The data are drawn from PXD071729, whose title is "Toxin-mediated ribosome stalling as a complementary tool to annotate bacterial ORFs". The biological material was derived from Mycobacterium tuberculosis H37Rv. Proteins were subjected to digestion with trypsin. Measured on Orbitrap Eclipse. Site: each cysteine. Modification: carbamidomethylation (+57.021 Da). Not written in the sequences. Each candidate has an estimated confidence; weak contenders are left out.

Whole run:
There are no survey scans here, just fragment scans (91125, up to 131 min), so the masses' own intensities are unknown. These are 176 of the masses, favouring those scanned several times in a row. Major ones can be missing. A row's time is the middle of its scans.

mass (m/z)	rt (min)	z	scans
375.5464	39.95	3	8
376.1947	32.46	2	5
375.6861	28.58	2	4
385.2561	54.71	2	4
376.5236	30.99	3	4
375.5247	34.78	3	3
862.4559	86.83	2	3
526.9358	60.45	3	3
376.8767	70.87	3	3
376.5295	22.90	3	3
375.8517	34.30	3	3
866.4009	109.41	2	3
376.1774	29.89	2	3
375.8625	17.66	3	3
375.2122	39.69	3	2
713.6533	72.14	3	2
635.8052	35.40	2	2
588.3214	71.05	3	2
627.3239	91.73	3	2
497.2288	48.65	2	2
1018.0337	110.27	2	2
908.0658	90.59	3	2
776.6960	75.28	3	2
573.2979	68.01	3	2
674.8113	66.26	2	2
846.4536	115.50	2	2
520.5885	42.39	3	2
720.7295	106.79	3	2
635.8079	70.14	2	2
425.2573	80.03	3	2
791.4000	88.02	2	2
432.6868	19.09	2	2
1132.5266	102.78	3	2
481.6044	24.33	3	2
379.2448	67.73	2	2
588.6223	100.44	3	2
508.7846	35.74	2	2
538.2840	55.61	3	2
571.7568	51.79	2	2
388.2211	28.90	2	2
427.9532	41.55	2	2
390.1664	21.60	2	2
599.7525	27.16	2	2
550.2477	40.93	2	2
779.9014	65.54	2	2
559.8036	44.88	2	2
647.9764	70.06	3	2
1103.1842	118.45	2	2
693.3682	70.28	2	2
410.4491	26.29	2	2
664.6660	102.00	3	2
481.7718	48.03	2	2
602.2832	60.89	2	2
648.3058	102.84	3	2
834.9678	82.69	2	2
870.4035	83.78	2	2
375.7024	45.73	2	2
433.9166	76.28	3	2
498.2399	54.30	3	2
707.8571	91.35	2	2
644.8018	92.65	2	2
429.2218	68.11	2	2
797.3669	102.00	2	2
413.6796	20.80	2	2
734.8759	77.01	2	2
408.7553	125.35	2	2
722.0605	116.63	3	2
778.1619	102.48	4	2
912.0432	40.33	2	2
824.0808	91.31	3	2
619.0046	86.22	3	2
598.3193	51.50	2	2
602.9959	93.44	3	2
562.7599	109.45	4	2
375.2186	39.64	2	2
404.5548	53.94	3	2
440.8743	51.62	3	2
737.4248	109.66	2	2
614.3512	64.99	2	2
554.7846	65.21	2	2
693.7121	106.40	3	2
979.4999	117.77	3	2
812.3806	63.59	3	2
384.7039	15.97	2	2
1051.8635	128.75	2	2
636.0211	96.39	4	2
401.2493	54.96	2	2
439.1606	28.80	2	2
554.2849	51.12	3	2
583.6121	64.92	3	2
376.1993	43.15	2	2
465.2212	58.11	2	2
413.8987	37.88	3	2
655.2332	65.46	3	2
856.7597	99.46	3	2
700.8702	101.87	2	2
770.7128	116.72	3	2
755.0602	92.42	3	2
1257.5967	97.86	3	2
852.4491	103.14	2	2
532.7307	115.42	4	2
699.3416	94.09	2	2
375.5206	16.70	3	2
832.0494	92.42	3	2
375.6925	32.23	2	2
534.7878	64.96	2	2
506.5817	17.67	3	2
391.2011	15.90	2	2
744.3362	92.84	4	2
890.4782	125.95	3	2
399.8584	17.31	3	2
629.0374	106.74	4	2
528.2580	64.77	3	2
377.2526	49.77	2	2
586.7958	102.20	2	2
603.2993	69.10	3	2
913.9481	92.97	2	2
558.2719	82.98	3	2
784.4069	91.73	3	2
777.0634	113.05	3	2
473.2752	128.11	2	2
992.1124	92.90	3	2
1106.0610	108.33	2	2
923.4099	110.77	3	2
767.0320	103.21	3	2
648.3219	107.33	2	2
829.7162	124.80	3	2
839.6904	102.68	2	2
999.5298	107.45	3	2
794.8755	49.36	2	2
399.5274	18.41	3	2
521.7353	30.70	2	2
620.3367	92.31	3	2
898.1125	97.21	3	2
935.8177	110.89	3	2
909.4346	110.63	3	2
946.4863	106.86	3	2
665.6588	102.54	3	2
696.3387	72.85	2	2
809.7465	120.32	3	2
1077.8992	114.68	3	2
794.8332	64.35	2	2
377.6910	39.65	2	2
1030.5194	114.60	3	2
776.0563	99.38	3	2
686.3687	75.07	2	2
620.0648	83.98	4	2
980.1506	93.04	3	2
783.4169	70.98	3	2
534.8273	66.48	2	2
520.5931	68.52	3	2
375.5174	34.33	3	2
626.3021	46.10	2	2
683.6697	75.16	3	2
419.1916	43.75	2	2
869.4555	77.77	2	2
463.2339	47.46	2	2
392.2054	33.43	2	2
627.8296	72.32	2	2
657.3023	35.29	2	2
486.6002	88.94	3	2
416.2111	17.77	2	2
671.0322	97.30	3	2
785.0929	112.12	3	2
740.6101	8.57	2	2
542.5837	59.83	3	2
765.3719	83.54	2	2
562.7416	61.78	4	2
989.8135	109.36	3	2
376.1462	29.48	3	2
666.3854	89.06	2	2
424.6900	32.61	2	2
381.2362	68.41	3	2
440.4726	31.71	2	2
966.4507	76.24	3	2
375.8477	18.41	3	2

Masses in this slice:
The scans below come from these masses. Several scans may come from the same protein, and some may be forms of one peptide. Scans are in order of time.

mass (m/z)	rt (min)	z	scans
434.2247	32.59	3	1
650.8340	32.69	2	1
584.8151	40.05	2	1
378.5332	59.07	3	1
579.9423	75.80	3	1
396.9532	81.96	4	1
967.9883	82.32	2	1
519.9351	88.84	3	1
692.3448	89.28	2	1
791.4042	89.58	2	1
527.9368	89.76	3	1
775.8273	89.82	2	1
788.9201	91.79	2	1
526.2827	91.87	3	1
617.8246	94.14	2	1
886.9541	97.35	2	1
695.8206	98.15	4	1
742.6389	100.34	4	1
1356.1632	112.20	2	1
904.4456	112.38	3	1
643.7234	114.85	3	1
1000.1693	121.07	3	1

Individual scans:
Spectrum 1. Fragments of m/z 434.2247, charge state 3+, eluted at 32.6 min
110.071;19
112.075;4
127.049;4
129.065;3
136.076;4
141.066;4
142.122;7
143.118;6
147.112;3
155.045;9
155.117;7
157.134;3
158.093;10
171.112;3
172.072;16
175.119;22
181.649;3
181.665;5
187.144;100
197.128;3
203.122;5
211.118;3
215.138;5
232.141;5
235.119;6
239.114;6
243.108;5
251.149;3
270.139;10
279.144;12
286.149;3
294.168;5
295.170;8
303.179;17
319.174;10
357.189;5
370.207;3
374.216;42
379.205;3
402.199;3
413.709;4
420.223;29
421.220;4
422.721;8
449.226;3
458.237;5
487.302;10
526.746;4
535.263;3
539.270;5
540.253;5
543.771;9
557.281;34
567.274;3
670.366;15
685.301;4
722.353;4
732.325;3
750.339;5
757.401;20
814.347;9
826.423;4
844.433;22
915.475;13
Ions assigned: 175.12 = y1 | 232.14 = y2 | 319.17 = y3 | 420.22 = y4 | 557.28 = y5 | 279.14 = y5²⁺ | 670.37 = y6 | 757.40 = y7 | 379.21 = y7²⁺ | 844.43 = y8 | 422.72 = y8²⁺ | 915.48 = y9 | 458.24 = y9²⁺ | 543.77 = y11²⁺ | 215.14 = b2 | 535.26 = b11²⁺ | 158.09 = y1-NH3 | 539.27 = y5-H2O | 540.25 = y5-NH3 | 270.14 = y5-H2O²⁺ | 826.42 = y8-H2O | 413.71 = y8-H2O²⁺ | 449.23 = y9-H2O²⁺ | 197.13 = b2-H2O | 187.14 = a2 | 143.12 = int(IG-CO) | 171.11 = int(IG) | 172.07 = int(GN) | 211.12 = int(HT-CO) | 239.11 = int(HT) | 243.11 = int(GNA) | 251.15 = int(LH) | 110.07 = immonium H
Possible identities:
- TIGNASSLHTSGR: 0.99
Source protein: IscS-like cysteine desulfurase (iscS, P9WQ71)

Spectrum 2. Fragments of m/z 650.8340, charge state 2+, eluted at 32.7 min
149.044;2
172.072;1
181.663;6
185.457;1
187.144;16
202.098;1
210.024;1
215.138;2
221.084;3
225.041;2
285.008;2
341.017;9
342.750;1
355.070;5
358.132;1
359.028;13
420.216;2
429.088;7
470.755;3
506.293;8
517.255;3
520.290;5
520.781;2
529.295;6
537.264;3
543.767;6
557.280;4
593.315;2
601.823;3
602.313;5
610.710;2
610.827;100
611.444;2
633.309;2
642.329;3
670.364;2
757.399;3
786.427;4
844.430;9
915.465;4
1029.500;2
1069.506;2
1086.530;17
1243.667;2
The same neutral mass as scan 1, in a different charge state and at about the same time. Recurring here: that scan's b2, y4, y5, y6, y7, y8, y9 and y11²⁺.
Ions assigned: 420.22 = y4 | 557.28 = y5 | 670.36 = y6 | 757.40 = y7 | 844.43 = y8 | 915.47 = y9 | 1029.50 = y10 | 1086.53 = y11 | 543.77 = y11²⁺ | 215.14 = b2 | 187.14 = a2 | 642.33 = precursor-NH3²⁺
Possible identities:
- TIGNASSLHTSGR: 0.99
Source protein: IscS-like cysteine desulfurase (iscS, P9WQ71)

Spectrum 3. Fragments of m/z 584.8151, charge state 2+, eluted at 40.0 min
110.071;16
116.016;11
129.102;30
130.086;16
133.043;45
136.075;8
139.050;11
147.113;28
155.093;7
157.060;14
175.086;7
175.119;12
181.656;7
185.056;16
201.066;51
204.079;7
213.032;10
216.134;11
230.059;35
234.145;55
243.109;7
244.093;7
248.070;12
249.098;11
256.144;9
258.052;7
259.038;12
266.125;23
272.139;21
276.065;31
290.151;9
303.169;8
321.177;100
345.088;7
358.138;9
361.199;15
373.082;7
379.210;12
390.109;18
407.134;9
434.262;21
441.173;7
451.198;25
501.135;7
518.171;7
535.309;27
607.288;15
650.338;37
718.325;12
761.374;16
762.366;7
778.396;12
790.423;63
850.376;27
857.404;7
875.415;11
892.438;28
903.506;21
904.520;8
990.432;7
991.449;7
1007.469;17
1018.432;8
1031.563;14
Ions assigned: 175.12 = y1 | 790.42 = y6 | 903.51 = y7 | 1031.56 = y8 | 266.13 = b2 | 379.21 = b3 | 249.10 = b2-NH3 | 361.20 = b3-H2O | 110.07 = immonium H | 136.08 = immonium Y
Possible identities:
- HQIPQVYQR: 0.95
Source protein: Conserved protein (Rv1767, O06800)

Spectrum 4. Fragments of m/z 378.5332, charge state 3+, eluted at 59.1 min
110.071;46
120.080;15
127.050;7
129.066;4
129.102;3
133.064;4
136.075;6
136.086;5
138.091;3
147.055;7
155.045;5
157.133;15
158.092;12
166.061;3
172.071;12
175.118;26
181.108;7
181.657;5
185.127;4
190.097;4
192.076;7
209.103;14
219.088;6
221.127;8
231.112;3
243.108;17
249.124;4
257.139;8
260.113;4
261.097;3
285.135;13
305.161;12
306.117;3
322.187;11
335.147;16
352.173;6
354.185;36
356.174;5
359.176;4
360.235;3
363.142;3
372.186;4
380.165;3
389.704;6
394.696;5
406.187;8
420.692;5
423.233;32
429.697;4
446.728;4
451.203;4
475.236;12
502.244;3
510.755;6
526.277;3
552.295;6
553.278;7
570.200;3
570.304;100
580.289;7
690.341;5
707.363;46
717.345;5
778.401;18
Ions assigned: 175.12 = y1 | 322.19 = y2 | 423.23 = y3 | 570.30 = y4 | 707.36 = y5 | 354.19 = y5²⁺ | 778.40 = y6 | 389.70 = y6²⁺ | 446.73 = y7²⁺ | 475.24 = y8²⁺ | 510.76 = y9²⁺ | 185.13 = b2 | 158.09 = y1-NH3 | 305.16 = y2-NH3 | 552.30 = y4-H2O | 553.28 = y4-NH3 | 690.34 = y5-NH3 | 502.24 = y9-NH3²⁺ | 157.13 = a2 | 129.07 = int(AG) | 172.07 = int(GN) | 181.11 = int(AH-CO) | 209.10 = int(AH) | 221.13 = int(FT-CO) | 231.11 = int(FT-H2O) | 243.11 = int(AGN) | 249.12 = int(FT) | 257.14 = int(HF-CO) | 285.14 = int(HF) | 356.17 = int(AHF) | 380.17 = int(GNAH) | 110.07 = immonium H | 120.08 = immonium F
Possible identities:
- LAGNAHFTFR: 0.99
Source protein: IscS-like cysteine desulfurase (iscS, P9WQ71)

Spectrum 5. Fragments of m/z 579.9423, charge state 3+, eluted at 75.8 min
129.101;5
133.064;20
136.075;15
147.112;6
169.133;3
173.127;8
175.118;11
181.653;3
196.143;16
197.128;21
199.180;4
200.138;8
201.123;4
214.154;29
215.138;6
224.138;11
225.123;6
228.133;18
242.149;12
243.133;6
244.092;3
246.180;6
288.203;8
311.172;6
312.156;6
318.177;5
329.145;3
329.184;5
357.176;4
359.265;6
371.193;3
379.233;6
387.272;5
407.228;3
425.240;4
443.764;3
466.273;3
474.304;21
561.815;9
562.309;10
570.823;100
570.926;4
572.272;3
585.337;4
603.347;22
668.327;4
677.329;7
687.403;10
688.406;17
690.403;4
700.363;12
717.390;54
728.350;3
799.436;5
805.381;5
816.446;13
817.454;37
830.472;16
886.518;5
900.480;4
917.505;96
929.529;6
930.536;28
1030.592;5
Ions assigned: 147.11 = y1 | 318.18 = y3 | 677.33 = y6 | 805.38 = y7 | 243.13 = b2 | 371.19 = b3 | 129.10 = y1-H2O | 225.12 = b2-H2O | 215.14 = a2 | 136.08 = immonium Y
Possible identities:
- LEQINDGYQDMLNGK: 0.90
Source protein: Alcohol dehydrogenase B (adhB, P9WQC7)
Likely interfering peptide: QLSLNESVLR (2+), giving 175.12 = y1 | 242.15 = b2 | 288.20 = y2 | 329.18 = b3 | 387.27 = y3 | 474.30 = y4 | 603.35 = y5 | 717.39 = y6 | 830.47 = y7 | 917.51 = y8 | 1030.59 = y9

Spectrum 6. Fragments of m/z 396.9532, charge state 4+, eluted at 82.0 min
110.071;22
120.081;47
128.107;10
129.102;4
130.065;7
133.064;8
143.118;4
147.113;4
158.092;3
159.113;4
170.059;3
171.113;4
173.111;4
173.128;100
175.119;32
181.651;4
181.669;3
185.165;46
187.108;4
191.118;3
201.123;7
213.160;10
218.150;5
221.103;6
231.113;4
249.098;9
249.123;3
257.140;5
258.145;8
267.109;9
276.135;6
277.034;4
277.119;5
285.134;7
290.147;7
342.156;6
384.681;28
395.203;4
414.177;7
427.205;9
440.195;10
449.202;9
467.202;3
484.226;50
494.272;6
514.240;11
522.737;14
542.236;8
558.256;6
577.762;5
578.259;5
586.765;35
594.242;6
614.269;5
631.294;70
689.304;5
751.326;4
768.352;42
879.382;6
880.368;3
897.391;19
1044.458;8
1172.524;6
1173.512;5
Ions assigned: 175.12 = y1 | 290.15 = y2 | 427.21 = y3 | 484.23 = y4 | 631.29 = y5 | 768.35 = y6 | 384.68 = y6²⁺ | 897.39 = y7 | 449.20 = y7²⁺ | 1044.46 = y8 | 522.74 = y8²⁺ | 558.26 = y9²⁺ | 1172.52 = y10 | 586.77 = y10²⁺ | 213.16 = b2 | 158.09 = y1-NH3 | 467.20 = y4-NH3 | 614.27 = y5-NH3 | 751.33 = y6-NH3 | 879.38 = y7-H2O | 880.37 = y7-NH3 | 440.20 = y7-H2O²⁺ | 577.76 = y10-H2O²⁺ | 185.17 = a2 | 143.12 = int(IG-CO) | 159.11 = int(VS-CO) | 171.11 = int(IG) | 173.13 = int(SI-CO) | 187.11 = int(VS) | 201.12 = int(SI) | 249.10 = int(EH-H2O) | 249.12 = int(FE-CO) | 257.14 = int(HF-CO) | 258.15 = int(SIG) | 267.11 = int(EH) | 276.14 = int(GAF) | 277.12 = int(FE) | 285.13 = int(HF) | 342.16 = int(HFG) | 414.18 = int(FEH) | 110.07 = immonium H | 120.08 = immonium F | 578.26 = y10-H2O²⁺ iso1
Possible identities:
- IVSIGAFEHFGHDR: 0.99
Source protein: Cyclopropane mycolic acid synthase MmaA2 (mmaA2, Q79FX6)

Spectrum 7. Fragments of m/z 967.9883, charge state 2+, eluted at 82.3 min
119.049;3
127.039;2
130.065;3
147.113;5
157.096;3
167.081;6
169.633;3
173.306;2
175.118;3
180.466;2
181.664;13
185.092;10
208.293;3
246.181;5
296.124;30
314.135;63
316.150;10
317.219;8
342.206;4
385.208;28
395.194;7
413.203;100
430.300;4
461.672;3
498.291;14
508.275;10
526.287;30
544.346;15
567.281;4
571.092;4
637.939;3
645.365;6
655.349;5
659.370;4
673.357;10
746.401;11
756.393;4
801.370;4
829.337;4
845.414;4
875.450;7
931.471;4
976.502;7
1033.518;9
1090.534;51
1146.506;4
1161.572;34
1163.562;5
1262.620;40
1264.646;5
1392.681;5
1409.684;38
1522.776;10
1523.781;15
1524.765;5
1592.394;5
Ions assigned: 147.11 = y1 | 246.18 = y2 | 317.22 = y3 | 430.30 = y4 | 544.35 = y5 | 659.37 = y6 | 746.40 = y7 | 875.45 = y8 | 976.50 = y9 | 1033.52 = y10 | 1090.53 = y11 | 1161.57 = y12 | 1262.62 = y13 | 1409.68 = y14 | 1522.78 = y15 | 185.09 = b2 | 314.14 = b3 | 413.20 = b4 | 526.29 = b5 | 673.36 = b6 | 1392.68 = y14-NH3 | 167.08 = b2-H2O | 296.12 = b3-H2O | 395.19 = b4-H2O | 508.28 = b5-H2O | 655.35 = b6-H2O | 756.39 = b7-H2O | 157.10 = a2 | 385.21 = a4 | 498.29 = a5 | 316.15 = int(SEV) | 1523.78 = y15 iso1
Possible identities:
- PSEVIFTAGGTESDNLAVK: 0.99
Source protein: IscS-like cysteine desulfurase (iscS, P9WQ71)

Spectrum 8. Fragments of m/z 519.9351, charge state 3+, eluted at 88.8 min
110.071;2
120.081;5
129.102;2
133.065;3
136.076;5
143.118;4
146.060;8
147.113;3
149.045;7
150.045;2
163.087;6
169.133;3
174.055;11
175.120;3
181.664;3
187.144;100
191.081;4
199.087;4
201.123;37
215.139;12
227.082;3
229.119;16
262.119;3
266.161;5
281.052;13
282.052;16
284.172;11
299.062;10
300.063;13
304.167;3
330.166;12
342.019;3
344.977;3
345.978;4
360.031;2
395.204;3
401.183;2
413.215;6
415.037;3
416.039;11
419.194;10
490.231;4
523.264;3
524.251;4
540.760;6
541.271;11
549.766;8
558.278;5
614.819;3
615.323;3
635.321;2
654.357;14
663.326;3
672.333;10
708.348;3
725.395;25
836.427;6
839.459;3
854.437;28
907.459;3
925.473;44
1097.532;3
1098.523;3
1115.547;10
Ions assigned: 147.11 = y1 | 284.17 = y2 | 413.22 = y3 | 541.27 = y4 | 654.36 = y5 | 725.40 = y6 | 854.44 = y7 | 925.47 = y8 | 1115.55 = y9 | 558.28 = y9²⁺ | 614.82 = y10²⁺ | 672.33 = y11²⁺ | 215.14 = b2 | 330.17 = b3 | 129.10 = y1-H2O | 266.16 = y2-H2O | 395.20 = y3-H2O | 523.26 = y4-H2O | 524.25 = y4-NH3 | 836.43 = y7-H2O | 907.46 = y8-H2O | 1097.53 = y9-H2O | 1098.52 = y9-NH3 | 549.77 = y9-NH3²⁺ | 663.33 = y11-H2O²⁺ | 187.14 = a2 | 201.12 = int(LD-CO) | 229.12 = int(LD) | 262.12 = int(W[Trp->Kynurenin]A) | 304.17 = int(LW[Trp->Kynurenin]) | 419.19 = int(DLW[Trp->Kynurenin]) | 490.23 = int(DLW[Trp->Kynurenin]A) | 110.07 = immonium H | 615.32 = y10²⁺ iso1
Possible identities:
- TLDLW[Trp->Kynurenin]AEALQEHK: 0.90
Source protein: Cyclopropane mycolic acid synthase MmaA2 (mmaA2, Q79FX6)

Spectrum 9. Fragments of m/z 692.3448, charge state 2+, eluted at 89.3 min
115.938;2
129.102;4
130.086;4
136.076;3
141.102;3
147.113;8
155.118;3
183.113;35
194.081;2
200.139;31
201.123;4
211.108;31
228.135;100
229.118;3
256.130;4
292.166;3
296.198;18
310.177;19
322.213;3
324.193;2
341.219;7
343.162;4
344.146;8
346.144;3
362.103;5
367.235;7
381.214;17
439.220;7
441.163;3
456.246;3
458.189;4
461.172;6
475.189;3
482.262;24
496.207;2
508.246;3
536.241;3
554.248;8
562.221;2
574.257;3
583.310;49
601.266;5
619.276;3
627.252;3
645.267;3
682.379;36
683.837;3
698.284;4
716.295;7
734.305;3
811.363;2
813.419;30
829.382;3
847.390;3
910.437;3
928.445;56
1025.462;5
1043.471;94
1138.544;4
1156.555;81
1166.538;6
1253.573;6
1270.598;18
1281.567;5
Ions assigned: 147.11 = y1 | 310.18 = y2 | 381.21 = y3 | 482.26 = y4 | 583.31 = y5 | 682.38 = y6 | 813.42 = y7 | 928.45 = y8 | 1043.47 = y9 | 1156.56 = y10 | 1270.60 = y11 | 228.14 = b2 | 341.22 = b3 | 456.25 = b4 | 129.10 = y1-H2O | 130.09 = y1-NH3 | 292.17 = y2-H2O | 910.44 = y8-H2O | 1025.46 = y9-H2O | 1138.54 = y10-H2O | 1253.57 = y11-NH3 | 211.11 = b2-NH3 | 324.19 = b3-NH3 | 439.22 = b4-NH3 | 554.25 = b5-NH3 | 200.14 = a2 | 683.84 = precursor-NH3²⁺ | 183.11 = int(VT-H2O) | 201.12 = int(VT) | 229.12 = int(LD) | 343.16 = int(NLD) | 344.15 = int(LDD) | 346.14 = int(DMV) | 362.10 = int(DDM) | 458.19 = int(NLDD) | 461.17 = int(DDMV) | 475.19 = int(LDDM) | 136.08 = immonium Y
Possible identities:
- LNLDDMVTTAYK: 0.99
Source protein: Alcohol dehydrogenase B (adhB, P9WQC7)

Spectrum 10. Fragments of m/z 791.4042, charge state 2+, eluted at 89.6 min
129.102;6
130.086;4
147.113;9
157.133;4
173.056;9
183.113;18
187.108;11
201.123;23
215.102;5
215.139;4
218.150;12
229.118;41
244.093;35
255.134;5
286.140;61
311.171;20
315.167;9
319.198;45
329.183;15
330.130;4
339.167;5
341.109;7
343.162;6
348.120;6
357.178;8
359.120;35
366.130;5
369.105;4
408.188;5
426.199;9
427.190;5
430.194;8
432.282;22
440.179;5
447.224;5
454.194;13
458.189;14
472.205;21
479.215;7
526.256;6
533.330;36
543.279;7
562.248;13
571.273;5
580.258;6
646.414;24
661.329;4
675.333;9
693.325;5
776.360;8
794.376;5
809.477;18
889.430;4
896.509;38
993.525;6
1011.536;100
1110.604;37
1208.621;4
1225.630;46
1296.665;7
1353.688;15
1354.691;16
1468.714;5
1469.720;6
Ions assigned: 147.11 = y1 | 218.15 = y2 | 319.20 = y3 | 432.28 = y4 | 533.33 = y5 | 646.41 = y6 | 809.48 = y7 | 896.51 = y8 | 1011.54 = y9 | 1110.60 = y10 | 1225.63 = y11 | 1296.67 = y12 | 1353.69 = y13 | 1468.71 = y14 | 229.12 = b2 | 286.14 = b3 | 357.18 = b4 | 472.21 = b5 | 571.27 = b6 | 129.10 = y1-H2O | 130.09 = y1-NH3 | 993.53 = y9-H2O | 339.17 = b4-H2O | 454.19 = b5-H2O | 201.12 = a2 | 329.18 = a4 | 543.28 = a6 | 173.06 = int(DG) | 187.11 = int(DV-CO) | 215.10 = int(DV) | 215.14 = int(LT) | 244.09 = int(DGA) | 330.13 = int(DVD) | 343.16 = int(GADV) | 348.12 = int(DSY-H2O) | 359.12 = int(DGAD) | 366.13 = int(DSY) | 479.22 = int(DSYL) | 1354.69 = y13 iso1 | 1469.72 = y14 iso1
Possible identities:
- LDGADVDSYLTITAK: 0.99
Source protein: Alcohol dehydrogenase B (adhB, P9WQC7)

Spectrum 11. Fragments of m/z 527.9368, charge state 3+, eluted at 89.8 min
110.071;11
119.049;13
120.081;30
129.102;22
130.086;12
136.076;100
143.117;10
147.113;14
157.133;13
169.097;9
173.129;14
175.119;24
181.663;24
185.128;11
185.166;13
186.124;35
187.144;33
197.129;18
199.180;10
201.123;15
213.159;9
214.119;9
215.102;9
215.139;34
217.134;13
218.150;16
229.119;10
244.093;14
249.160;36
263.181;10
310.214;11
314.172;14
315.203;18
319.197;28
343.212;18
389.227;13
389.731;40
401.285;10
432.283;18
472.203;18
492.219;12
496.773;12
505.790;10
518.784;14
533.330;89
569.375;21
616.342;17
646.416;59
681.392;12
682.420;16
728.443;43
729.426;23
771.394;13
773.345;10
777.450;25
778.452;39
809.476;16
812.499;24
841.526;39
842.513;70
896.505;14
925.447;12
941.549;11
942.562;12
Same neutral mass as scan 10, in a different charge state and at about the same time. Recurring here: scan 10's y1, y2, y3, y4, y5, y6, y7 and y8.
Ions assigned: 147.11 = y1 | 218.15 = y2 | 319.20 = y3 | 432.28 = y4 | 533.33 = y5 | 646.42 = y6 | 809.48 = y7 | 896.51 = y8 | 229.12 = b2 | 472.20 = b5 | 129.10 = y1-H2O | 130.09 = y1-NH3 | 315.20 = y6-NH3²⁺ | 201.12 = a2 | 244.09 = int(DGA) | 136.08 = immonium Y
Possible identities:
- LDGADVDSYLTITAK: 0.99
Source protein: Alcohol dehydrogenase B (adhB, P9WQC7)

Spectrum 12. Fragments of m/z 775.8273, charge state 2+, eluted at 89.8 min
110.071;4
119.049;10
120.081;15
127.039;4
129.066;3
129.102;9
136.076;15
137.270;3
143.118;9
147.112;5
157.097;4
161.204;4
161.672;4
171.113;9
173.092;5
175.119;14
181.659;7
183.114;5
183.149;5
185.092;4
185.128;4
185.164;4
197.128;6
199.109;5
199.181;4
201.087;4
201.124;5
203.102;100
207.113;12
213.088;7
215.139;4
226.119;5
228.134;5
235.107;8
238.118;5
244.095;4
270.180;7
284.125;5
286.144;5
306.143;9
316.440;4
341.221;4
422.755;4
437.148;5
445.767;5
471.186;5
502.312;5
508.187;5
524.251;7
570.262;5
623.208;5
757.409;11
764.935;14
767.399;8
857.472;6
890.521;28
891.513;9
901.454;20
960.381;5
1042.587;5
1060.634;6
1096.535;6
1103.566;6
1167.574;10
Ions assigned: 203.10 = y2 | 235.11 = b2 | 306.14 = b3 | 524.25 = b5 | 960.38 = b8 | 185.09 = y2-H2O | 286.14 = y3-H2O | 207.11 = a2 | 437.15 = int(FCE) | 508.19 = int(AFCE) | 120.08 = immonium F | 136.08 = immonium Y
Possible identities:
- AYAAFCEFADTTPS: 0.90
Source protein: Conserved protein (Rv1767, O06800)

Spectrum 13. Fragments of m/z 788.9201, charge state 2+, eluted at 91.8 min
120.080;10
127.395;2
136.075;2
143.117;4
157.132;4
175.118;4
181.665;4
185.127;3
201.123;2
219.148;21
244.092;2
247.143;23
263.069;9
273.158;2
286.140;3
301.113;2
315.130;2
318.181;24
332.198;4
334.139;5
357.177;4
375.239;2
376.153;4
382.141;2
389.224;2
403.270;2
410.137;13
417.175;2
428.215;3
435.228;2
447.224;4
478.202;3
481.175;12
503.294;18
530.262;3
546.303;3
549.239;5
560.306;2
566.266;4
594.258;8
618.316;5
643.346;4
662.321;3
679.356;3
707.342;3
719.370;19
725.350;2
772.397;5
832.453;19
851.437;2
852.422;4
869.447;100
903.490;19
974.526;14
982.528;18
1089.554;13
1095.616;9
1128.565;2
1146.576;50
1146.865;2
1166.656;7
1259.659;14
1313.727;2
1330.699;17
Ions assigned: 175.12 = y1 | 375.24 = y3 | 503.29 = y5 | 618.32 = y6 | 719.37 = y7 | 832.45 = y8 | 903.49 = y9 | 974.53 = y10 | 1089.55 = y11 | 1146.58 = y12 | 1259.66 = y13 | 1330.70 = y14 | 247.14 = b2 | 318.18 = b3 | 1128.57 = y12-H2O | 219.15 = a2 | 157.13 = int(AL-CO) | 185.13 = int(AL) | 201.12 = int(LS) | 244.09 = int(GDA) | 286.14 = int(LGD) | 315.13 = int(GDAA) | 357.18 = int(ALGD) | 120.08 = immonium F
Possible identities:
- FVALGDAALTDGALSR: 0.99
Source protein: Conserved protein (Rv1767, O06800)
Likely interfering peptide: M[Oxidation]DFALLPPEVNSAR (2+), giving 263.07 = b2 | 410.14 = b3 | 481.18 = b4 | 546.30 = y5 | 594.26 = b5 | 707.34 = b6 | 772.40 = y7 | 869.45 = y8 | 982.53 = y9 | 1095.62 = y10 | 1166.66 = y11 | 1313.73 = y12

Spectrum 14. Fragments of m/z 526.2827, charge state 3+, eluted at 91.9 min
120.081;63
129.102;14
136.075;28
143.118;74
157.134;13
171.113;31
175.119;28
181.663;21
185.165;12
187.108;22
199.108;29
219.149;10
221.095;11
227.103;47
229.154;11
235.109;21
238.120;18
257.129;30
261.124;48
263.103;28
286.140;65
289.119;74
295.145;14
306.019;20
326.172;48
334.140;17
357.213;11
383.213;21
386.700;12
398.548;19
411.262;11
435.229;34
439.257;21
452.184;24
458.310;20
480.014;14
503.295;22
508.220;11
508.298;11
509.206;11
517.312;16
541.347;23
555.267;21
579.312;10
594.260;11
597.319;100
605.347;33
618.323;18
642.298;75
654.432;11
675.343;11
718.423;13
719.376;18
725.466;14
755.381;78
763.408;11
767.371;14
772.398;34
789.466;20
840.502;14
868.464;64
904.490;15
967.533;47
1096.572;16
The same neutral mass as scan 13, in a different charge state and at about the same time. Recurring here: scan 13's y1, y5, y6 and y7.
Ions assigned: 175.12 = y1 | 503.30 = y5 | 618.32 = y6 | 719.38 = y7 | 219.15 = a2 | 120.08 = immonium F
Possible identities:
- FVALGDAALTDGALSR: 0.90
Source protein: Conserved protein (Rv1767, O06800)
Likely interfering peptide: GLDVPEVLLSGDHAR (3+), giving 171.11 = b2 | 286.14 = b3 | 383.21 = y3 | 555.27 = y5 | 642.30 = y6 | 755.38 = y7 | 868.46 = y8 | 967.53 = y9 | 1096.57 = y10

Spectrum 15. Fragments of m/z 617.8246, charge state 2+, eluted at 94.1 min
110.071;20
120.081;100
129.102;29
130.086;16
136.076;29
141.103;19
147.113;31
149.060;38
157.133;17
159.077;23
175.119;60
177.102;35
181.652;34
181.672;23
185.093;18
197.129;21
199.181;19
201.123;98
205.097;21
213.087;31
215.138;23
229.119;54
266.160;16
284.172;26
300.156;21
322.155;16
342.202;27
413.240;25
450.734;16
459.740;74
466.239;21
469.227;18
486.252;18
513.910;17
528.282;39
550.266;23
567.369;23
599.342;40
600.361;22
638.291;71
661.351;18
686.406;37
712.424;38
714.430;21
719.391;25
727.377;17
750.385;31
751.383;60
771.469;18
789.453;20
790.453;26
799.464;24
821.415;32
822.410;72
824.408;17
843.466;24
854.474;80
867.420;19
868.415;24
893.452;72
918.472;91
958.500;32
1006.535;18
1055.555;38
Ions assigned: 175.12 = y1 | 466.24 = y3 | 638.29 = y5 | 751.38 = y6 | 822.41 = y7 | 893.45 = y8 | 1006.54 = y9 | 229.12 = b2 | 342.20 = b3 | 413.24 = b4 | 201.12 = a2 | 136.08 = immonium Y
Possible identities:
- DLLAALGDQYR: 0.99
Source protein: Methanethiol S-methyltransferase (mddA, O05883)

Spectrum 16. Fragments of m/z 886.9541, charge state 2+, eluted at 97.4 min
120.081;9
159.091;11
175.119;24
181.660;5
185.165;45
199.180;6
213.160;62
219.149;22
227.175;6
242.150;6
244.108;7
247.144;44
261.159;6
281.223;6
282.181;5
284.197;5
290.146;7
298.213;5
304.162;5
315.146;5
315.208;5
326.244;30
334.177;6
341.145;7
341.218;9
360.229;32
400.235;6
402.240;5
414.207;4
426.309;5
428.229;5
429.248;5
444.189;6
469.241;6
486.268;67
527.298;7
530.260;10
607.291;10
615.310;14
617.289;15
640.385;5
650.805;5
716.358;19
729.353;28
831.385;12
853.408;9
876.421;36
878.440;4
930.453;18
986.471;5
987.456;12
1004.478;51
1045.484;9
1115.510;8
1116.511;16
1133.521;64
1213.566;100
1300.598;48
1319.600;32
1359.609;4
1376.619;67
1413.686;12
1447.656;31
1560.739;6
Ions assigned: 175.12 = y1 | 290.15 = y2 | 486.27 = y4 | 615.31 = y5 | 729.35 = y6 | 876.42 = y7 | 1004.48 = y8 | 1133.52 = y9 | 1319.60 = y10 | 1376.62 = y11 | 1447.66 = y12 | 1560.74 = y13 | 213.16 = b2 | 326.24 = b3 | 640.39 = b6 | 469.24 = y4-NH3 | 986.47 = y8-H2O | 987.46 = y8-NH3 | 1115.51 = y9-H2O | 1359.61 = y11-NH3 | 185.17 = a2 | 878.44 = precursor-NH3²⁺ | 199.18 = int(LL-CO) | 227.18 = int(LL) | 242.15 = int(LAG) | 244.11 = int(GW) | 298.21 = int(LLA) | 315.15 = int(AGW) | 341.15 = int(NEP) | 428.23 = int(LAGW) | 444.19 = int(WEQ) | 120.08 = immonium F | 159.09 = immonium W
Possible identities:
- VLLAGWEQFNEPVDR: 0.99
Source protein: Cyclopropane mycolic acid synthase MmaA2 (mmaA2, Q79FX6)

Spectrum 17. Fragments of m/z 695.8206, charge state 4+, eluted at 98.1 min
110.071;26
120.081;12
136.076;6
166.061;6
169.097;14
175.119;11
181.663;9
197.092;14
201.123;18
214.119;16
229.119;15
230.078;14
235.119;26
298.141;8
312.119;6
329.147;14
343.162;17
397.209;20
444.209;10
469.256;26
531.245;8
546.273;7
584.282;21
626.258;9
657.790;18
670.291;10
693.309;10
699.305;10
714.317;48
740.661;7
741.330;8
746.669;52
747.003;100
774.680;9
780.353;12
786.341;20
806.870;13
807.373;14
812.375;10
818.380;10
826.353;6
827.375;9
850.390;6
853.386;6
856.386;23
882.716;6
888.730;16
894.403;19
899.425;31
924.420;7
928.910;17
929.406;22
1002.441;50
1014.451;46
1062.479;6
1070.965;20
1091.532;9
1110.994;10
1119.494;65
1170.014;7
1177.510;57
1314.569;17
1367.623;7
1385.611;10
Ions assigned: 175.12 = y1 | 469.26 = y3 | 584.28 = y4 | 699.31 = y5 | 786.34 = y6 | 899.43 = y7 | 1014.45 = y8 | 1177.51 = y9 | 1314.57 = y10 | 657.79 = y10²⁺ | 1385.61 = y11 | 693.31 = y11²⁺ | 806.87 = y13²⁺ | 928.91 = y15²⁺ | 1002.44 = y16²⁺ | 1070.97 = y17²⁺ | 714.32 = y17³⁺ | 1119.49 = y18²⁺ | 746.67 = y18³⁺ | 1170.01 = y19²⁺ | 780.35 = y19³⁺ | 856.39 = y21³⁺ | 894.40 = y22³⁺ | 214.12 = b2 | 329.15 = b3 | 1110.99 = y18-NH3²⁺ | 197.09 = b2-NH3 | 312.12 = b3-NH3 | 201.12 = int(LS) | 229.12 = int(DL) | 230.08 = int(ND) | 235.12 = int(PH) | 343.16 = int(NDL) | 444.21 = int(NDLT) | 626.26 = int(PHFED) | 110.07 = immonium H | 120.08 = immonium F | 136.08 = immonium Y | 747.00 = y18³⁺ iso1 | 807.37 = y13²⁺ iso1 | 929.41 = y15²⁺ iso1
Possible identities:
- VNDLTPHFEDVQAHYDLSDDFFR: 0.99
Source protein: Cyclopropane mycolic acid synthase MmaA2 (mmaA2, Q79FX6)

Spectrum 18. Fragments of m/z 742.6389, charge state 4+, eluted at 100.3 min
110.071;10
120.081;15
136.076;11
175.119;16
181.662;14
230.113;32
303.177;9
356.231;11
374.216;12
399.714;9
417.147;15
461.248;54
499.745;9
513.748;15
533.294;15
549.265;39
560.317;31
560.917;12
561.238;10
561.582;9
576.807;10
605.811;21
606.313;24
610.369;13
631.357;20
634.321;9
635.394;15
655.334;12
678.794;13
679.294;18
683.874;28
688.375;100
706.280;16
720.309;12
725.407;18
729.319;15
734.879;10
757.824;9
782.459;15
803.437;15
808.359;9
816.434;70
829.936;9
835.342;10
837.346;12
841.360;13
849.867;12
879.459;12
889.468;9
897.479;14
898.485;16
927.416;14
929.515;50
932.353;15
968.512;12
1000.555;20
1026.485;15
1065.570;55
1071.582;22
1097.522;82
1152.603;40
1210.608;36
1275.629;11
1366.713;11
Ions assigned: 175.12 = y1 | 303.18 = y3 | 374.22 = y4 | 461.25 = y5 | 560.32 = y6 | 631.36 = y7 | 688.38 = y8 | 816.43 = y9 | 929.52 = y10 | 1000.56 = y11 | 1071.58 = y12 | 829.94 = y19²⁺ | 927.42 = b9 | 1026.49 = b10 | 513.75 = b10²⁺ | 1097.52 = b11 | 549.27 = b11²⁺ | 1210.61 = b12 | 605.81 = b12²⁺ | 655.33 = b13²⁺ | 399.71 = y9-H2O²⁺ | 606.31 = b12²⁺ iso1
Possible identities:
- TADVRPGDDVAIVGLGGVGM[Oxidation]AALQGAVSAGAR: 0.99
Source protein: Alcohol dehydrogenase B (adhB, P9WQC7)

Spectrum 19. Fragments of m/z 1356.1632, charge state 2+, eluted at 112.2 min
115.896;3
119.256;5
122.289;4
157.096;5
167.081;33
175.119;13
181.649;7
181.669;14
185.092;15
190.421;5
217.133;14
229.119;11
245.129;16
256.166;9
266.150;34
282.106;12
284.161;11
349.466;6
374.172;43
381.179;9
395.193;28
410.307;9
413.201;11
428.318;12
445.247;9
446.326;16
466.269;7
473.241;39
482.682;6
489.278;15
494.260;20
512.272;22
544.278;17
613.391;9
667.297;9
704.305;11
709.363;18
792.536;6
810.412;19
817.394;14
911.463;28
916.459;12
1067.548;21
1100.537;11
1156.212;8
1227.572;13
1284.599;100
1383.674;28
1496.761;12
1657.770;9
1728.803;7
Ions assigned: 175.12 = y1 | 489.28 = y5 | 709.36 = y7 | 810.41 = y8 | 911.46 = y9 | 1067.55 = y11 | 1227.57 = y12 | 1284.60 = y13 | 1383.67 = y14 | 1496.76 = y15 | 1100.54 = y21²⁺ | 229.12 = b2 | 413.20 = b4 | 512.27 = b5 | 395.19 = b4-H2O | 494.26 = b5-H2O | 157.10 = int(VG) | 167.08 = int(PS-H2O) | 185.09 = int(PS) | 217.13 = int(PF-CO) | 245.13 = int(PF) | 266.15 = int(PSV-H2O) | 284.16 = int(PSV) | 374.17 = int(PFE) | 473.24 = int(VPFE) | 544.28 = int(PFEVA) | 704.31 = int(PFEVAC)
Possible identities:
- IDPSVPFEVACLVGCGVTTGYGSAVR: 0.99
Source protein: Alcohol dehydrogenase B (adhB, P9WQC7)

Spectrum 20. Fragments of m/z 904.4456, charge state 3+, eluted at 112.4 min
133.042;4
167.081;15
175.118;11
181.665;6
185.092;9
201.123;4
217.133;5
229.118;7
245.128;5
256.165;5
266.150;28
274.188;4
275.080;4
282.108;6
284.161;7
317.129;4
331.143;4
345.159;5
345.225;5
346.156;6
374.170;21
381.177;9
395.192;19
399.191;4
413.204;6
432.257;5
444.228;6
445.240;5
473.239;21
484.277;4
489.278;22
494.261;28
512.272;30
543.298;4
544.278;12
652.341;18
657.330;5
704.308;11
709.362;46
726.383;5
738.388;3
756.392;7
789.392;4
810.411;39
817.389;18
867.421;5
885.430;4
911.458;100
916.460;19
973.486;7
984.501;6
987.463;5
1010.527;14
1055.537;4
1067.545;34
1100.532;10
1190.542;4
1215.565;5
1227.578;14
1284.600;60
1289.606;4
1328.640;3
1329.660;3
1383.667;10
The same neutral mass as scan 19, at another charge and at about the same time. The peaks in common include that scan's y7, y8, y9, y11, y12, y13, y14 and y21²⁺.
Ions assigned: 175.12 = y1 | 274.19 = y2 | 345.23 = y3 | 432.26 = y4 | 489.28 = y5 | 652.34 = y6 | 709.36 = y7 | 810.41 = y8 | 911.46 = y9 | 1010.53 = y10 | 1067.55 = y11 | 1227.58 = y12 | 1284.60 = y13 | 1383.67 = y14 | 1100.53 = y21²⁺ | 229.12 = b2 | 413.20 = b4 | 512.27 = b5 | 756.39 = b7 | 885.43 = b8 | 984.50 = b9 | 1055.54 = b10 | 1215.57 = b11 | 395.19 = b4-H2O | 494.26 = b5-H2O | 738.39 = b7-H2O | 867.42 = b8-H2O | 201.12 = a2 | 484.28 = a5 | 167.08 = int(PS-H2O) | 185.09 = int(PS) | 217.13 = int(PF-CO) | 245.13 = int(PF) | 266.15 = int(PSV-H2O) | 275.08 = int(GCG) | 284.16 = int(PSV) | 317.13 = int(VGC) | 331.14 = int(VAC) | 345.16 = int(ACL) | 374.17 = int(PFE) | 444.23 = int(VACL) | 473.24 = int(VPFE) | 544.28 = int(PFEVA) | 704.31 = int(PFEVAC) | 133.04 = immonium C(cam)
Possible identities:
- IDPSVPFEVACLVGCGVTTGYGSAVR: 0.99
Source protein: Alcohol dehydrogenase B (adhB, P9WQC7)

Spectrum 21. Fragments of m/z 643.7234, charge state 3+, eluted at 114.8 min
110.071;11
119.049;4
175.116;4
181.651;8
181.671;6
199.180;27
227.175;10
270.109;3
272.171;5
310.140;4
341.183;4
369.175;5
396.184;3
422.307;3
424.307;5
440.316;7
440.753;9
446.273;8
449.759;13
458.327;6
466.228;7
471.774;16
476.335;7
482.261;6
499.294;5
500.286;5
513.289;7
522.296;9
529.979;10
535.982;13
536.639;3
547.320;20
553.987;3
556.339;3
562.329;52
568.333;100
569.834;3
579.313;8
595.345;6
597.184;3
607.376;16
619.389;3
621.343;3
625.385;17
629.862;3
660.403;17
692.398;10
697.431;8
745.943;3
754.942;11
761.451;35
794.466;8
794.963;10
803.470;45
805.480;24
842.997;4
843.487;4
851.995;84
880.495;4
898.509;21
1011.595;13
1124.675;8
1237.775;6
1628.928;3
Ions assigned: 446.27 = y4 | 547.32 = y5 | 660.40 = y6 | 761.45 = y7 | 898.51 = y8 | 449.76 = y8²⁺ | 1011.60 = y9 | 1124.68 = y10 | 619.39 = y11²⁺ | 697.43 = y13²⁺ | 754.94 = y14²⁺ | 803.47 = y15²⁺ | 535.98 = y15³⁺ | 852.00 = y16²⁺ | 568.33 = y16³⁺ | 227.18 = b2 | 692.40 = b7 | 805.48 = b8 | 880.50 = y8-H2O | 440.75 = y8-H2O²⁺ | 745.94 = y14-H2O²⁺ | 794.47 = y15-H2O²⁺ | 794.96 = y15-NH3²⁺ | 843.00 = y16-H2O²⁺ | 843.49 = y16-NH3²⁺ | 199.18 = a2 | 270.11 = int(PDG) | 310.14 = int(PPD) | 369.18 = int(PDGV) | 466.23 = int(PPDGV) | 482.26 = int(PDGVL) | 579.31 = int(PPDGVL) | 595.35 = int(PDGVLL) | 110.07 = immonium H
Possible identities:
- ILPPDGVLLLHTITGLTR: 0.99
Source protein: Cyclopropane mycolic acid synthase MmaA2 (mmaA2, Q79FX6)

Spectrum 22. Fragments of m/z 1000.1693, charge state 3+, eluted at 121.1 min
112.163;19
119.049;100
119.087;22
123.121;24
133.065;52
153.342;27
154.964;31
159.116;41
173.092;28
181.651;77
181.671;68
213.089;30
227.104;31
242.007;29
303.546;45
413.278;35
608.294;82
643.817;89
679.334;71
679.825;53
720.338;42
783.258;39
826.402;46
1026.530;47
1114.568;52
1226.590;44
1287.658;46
Ions assigned: 826.40 = y7 | 1026.53 = y9 | 1226.59 = y11 | 608.29 = b11²⁺ | 643.82 = b12²⁺ | 679.33 = b13²⁺
Possible identities:
- FGATHVYPDINAALMGIAEVTYGLM[Oxidation]AQK as its M+1 isotope: 0.60
Source protein: Alcohol dehydrogenase B (adhB, P9WQC7), if the peptide is right

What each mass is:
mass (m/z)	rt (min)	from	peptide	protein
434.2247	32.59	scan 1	TIGNASSLHTSGR	iscS
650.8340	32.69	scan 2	TIGNASSLHTSGR	iscS
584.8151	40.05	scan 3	HQIPQVYQR	Conserved protein (O06800)
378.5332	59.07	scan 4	LAGNAHFTFR	iscS
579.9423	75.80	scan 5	LEQINDGYQDMLNGK	adhB
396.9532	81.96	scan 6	IVSIGAFEHFGHDR	mmaA2
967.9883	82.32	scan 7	PSEVIFTAGGTESDNLAVK	iscS
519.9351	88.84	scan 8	TLDLW[Trp->Kynurenin]AEALQEHK	mmaA2
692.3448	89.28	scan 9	LNLDDMVTTAYK	adhB
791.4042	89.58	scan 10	LDGADVDSYLTITAK	adhB
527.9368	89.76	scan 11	LDGADVDSYLTITAK	adhB
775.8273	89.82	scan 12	AYAAFCEFADTTPS	Conserved protein (O06800)
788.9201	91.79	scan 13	FVALGDAALTDGALSR	Conserved protein (O06800)
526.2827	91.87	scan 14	FVALGDAALTDGALSR	Conserved protein (O06800)
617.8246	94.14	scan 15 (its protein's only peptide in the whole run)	DLLAALGDQYR	mddA (rests on one peptide)
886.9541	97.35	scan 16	VLLAGWEQFNEPVDR	mmaA2
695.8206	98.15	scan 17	VNDLTPHFEDVQAHYDLSDDFFR	mmaA2
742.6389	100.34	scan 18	TADVRPGDDVAIVGLGGVGM[Oxidation]AALQGAVSAGAR	adhB
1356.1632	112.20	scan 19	IDPSVPFEVACLVGCGVTTGYGSAVR	adhB
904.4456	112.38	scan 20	IDPSVPFEVACLVGCGVTTGYGSAVR	adhB
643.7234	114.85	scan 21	ILPPDGVLLLHTITGLTR	mmaA2
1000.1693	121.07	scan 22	FGATHVYPDINAALMGIAEVTYGLM[Oxidation]AQK as its M+1 isotope (uncertain)	adhB, if the peptide is right

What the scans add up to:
- Scans 1, 2, 4 and 7: 3 peptides of IscS-like cysteine desulfurase (iscS, P9WQ71). These scans cover residues 26-38, 59-77 and 296-305 of its 393 residues.
- Scans 3, 12, 13 and 14: 3 peptides of Conserved protein (Rv1767, O06800). These scans cover residues 23-47 and 106-119 of its 119 residues.
- Scans 5, 9, 10, 11, 18, 19 and 20: 5 peptides of Alcohol dehydrogenase B (adhB, P9WQC7). These scans cover residues 155-212, 265-279 and 336-362 of its 375 residues. Scan 22 may belong here too.
- Scans 6, 8, 16, 17 and 21: 5 peptides of Cyclopropane mycolic acid synthase MmaA2 (mmaA2, Q79FX6). These scans cover residues 2-24, 118-146, 157-174 and 235-247 of its 287 residues.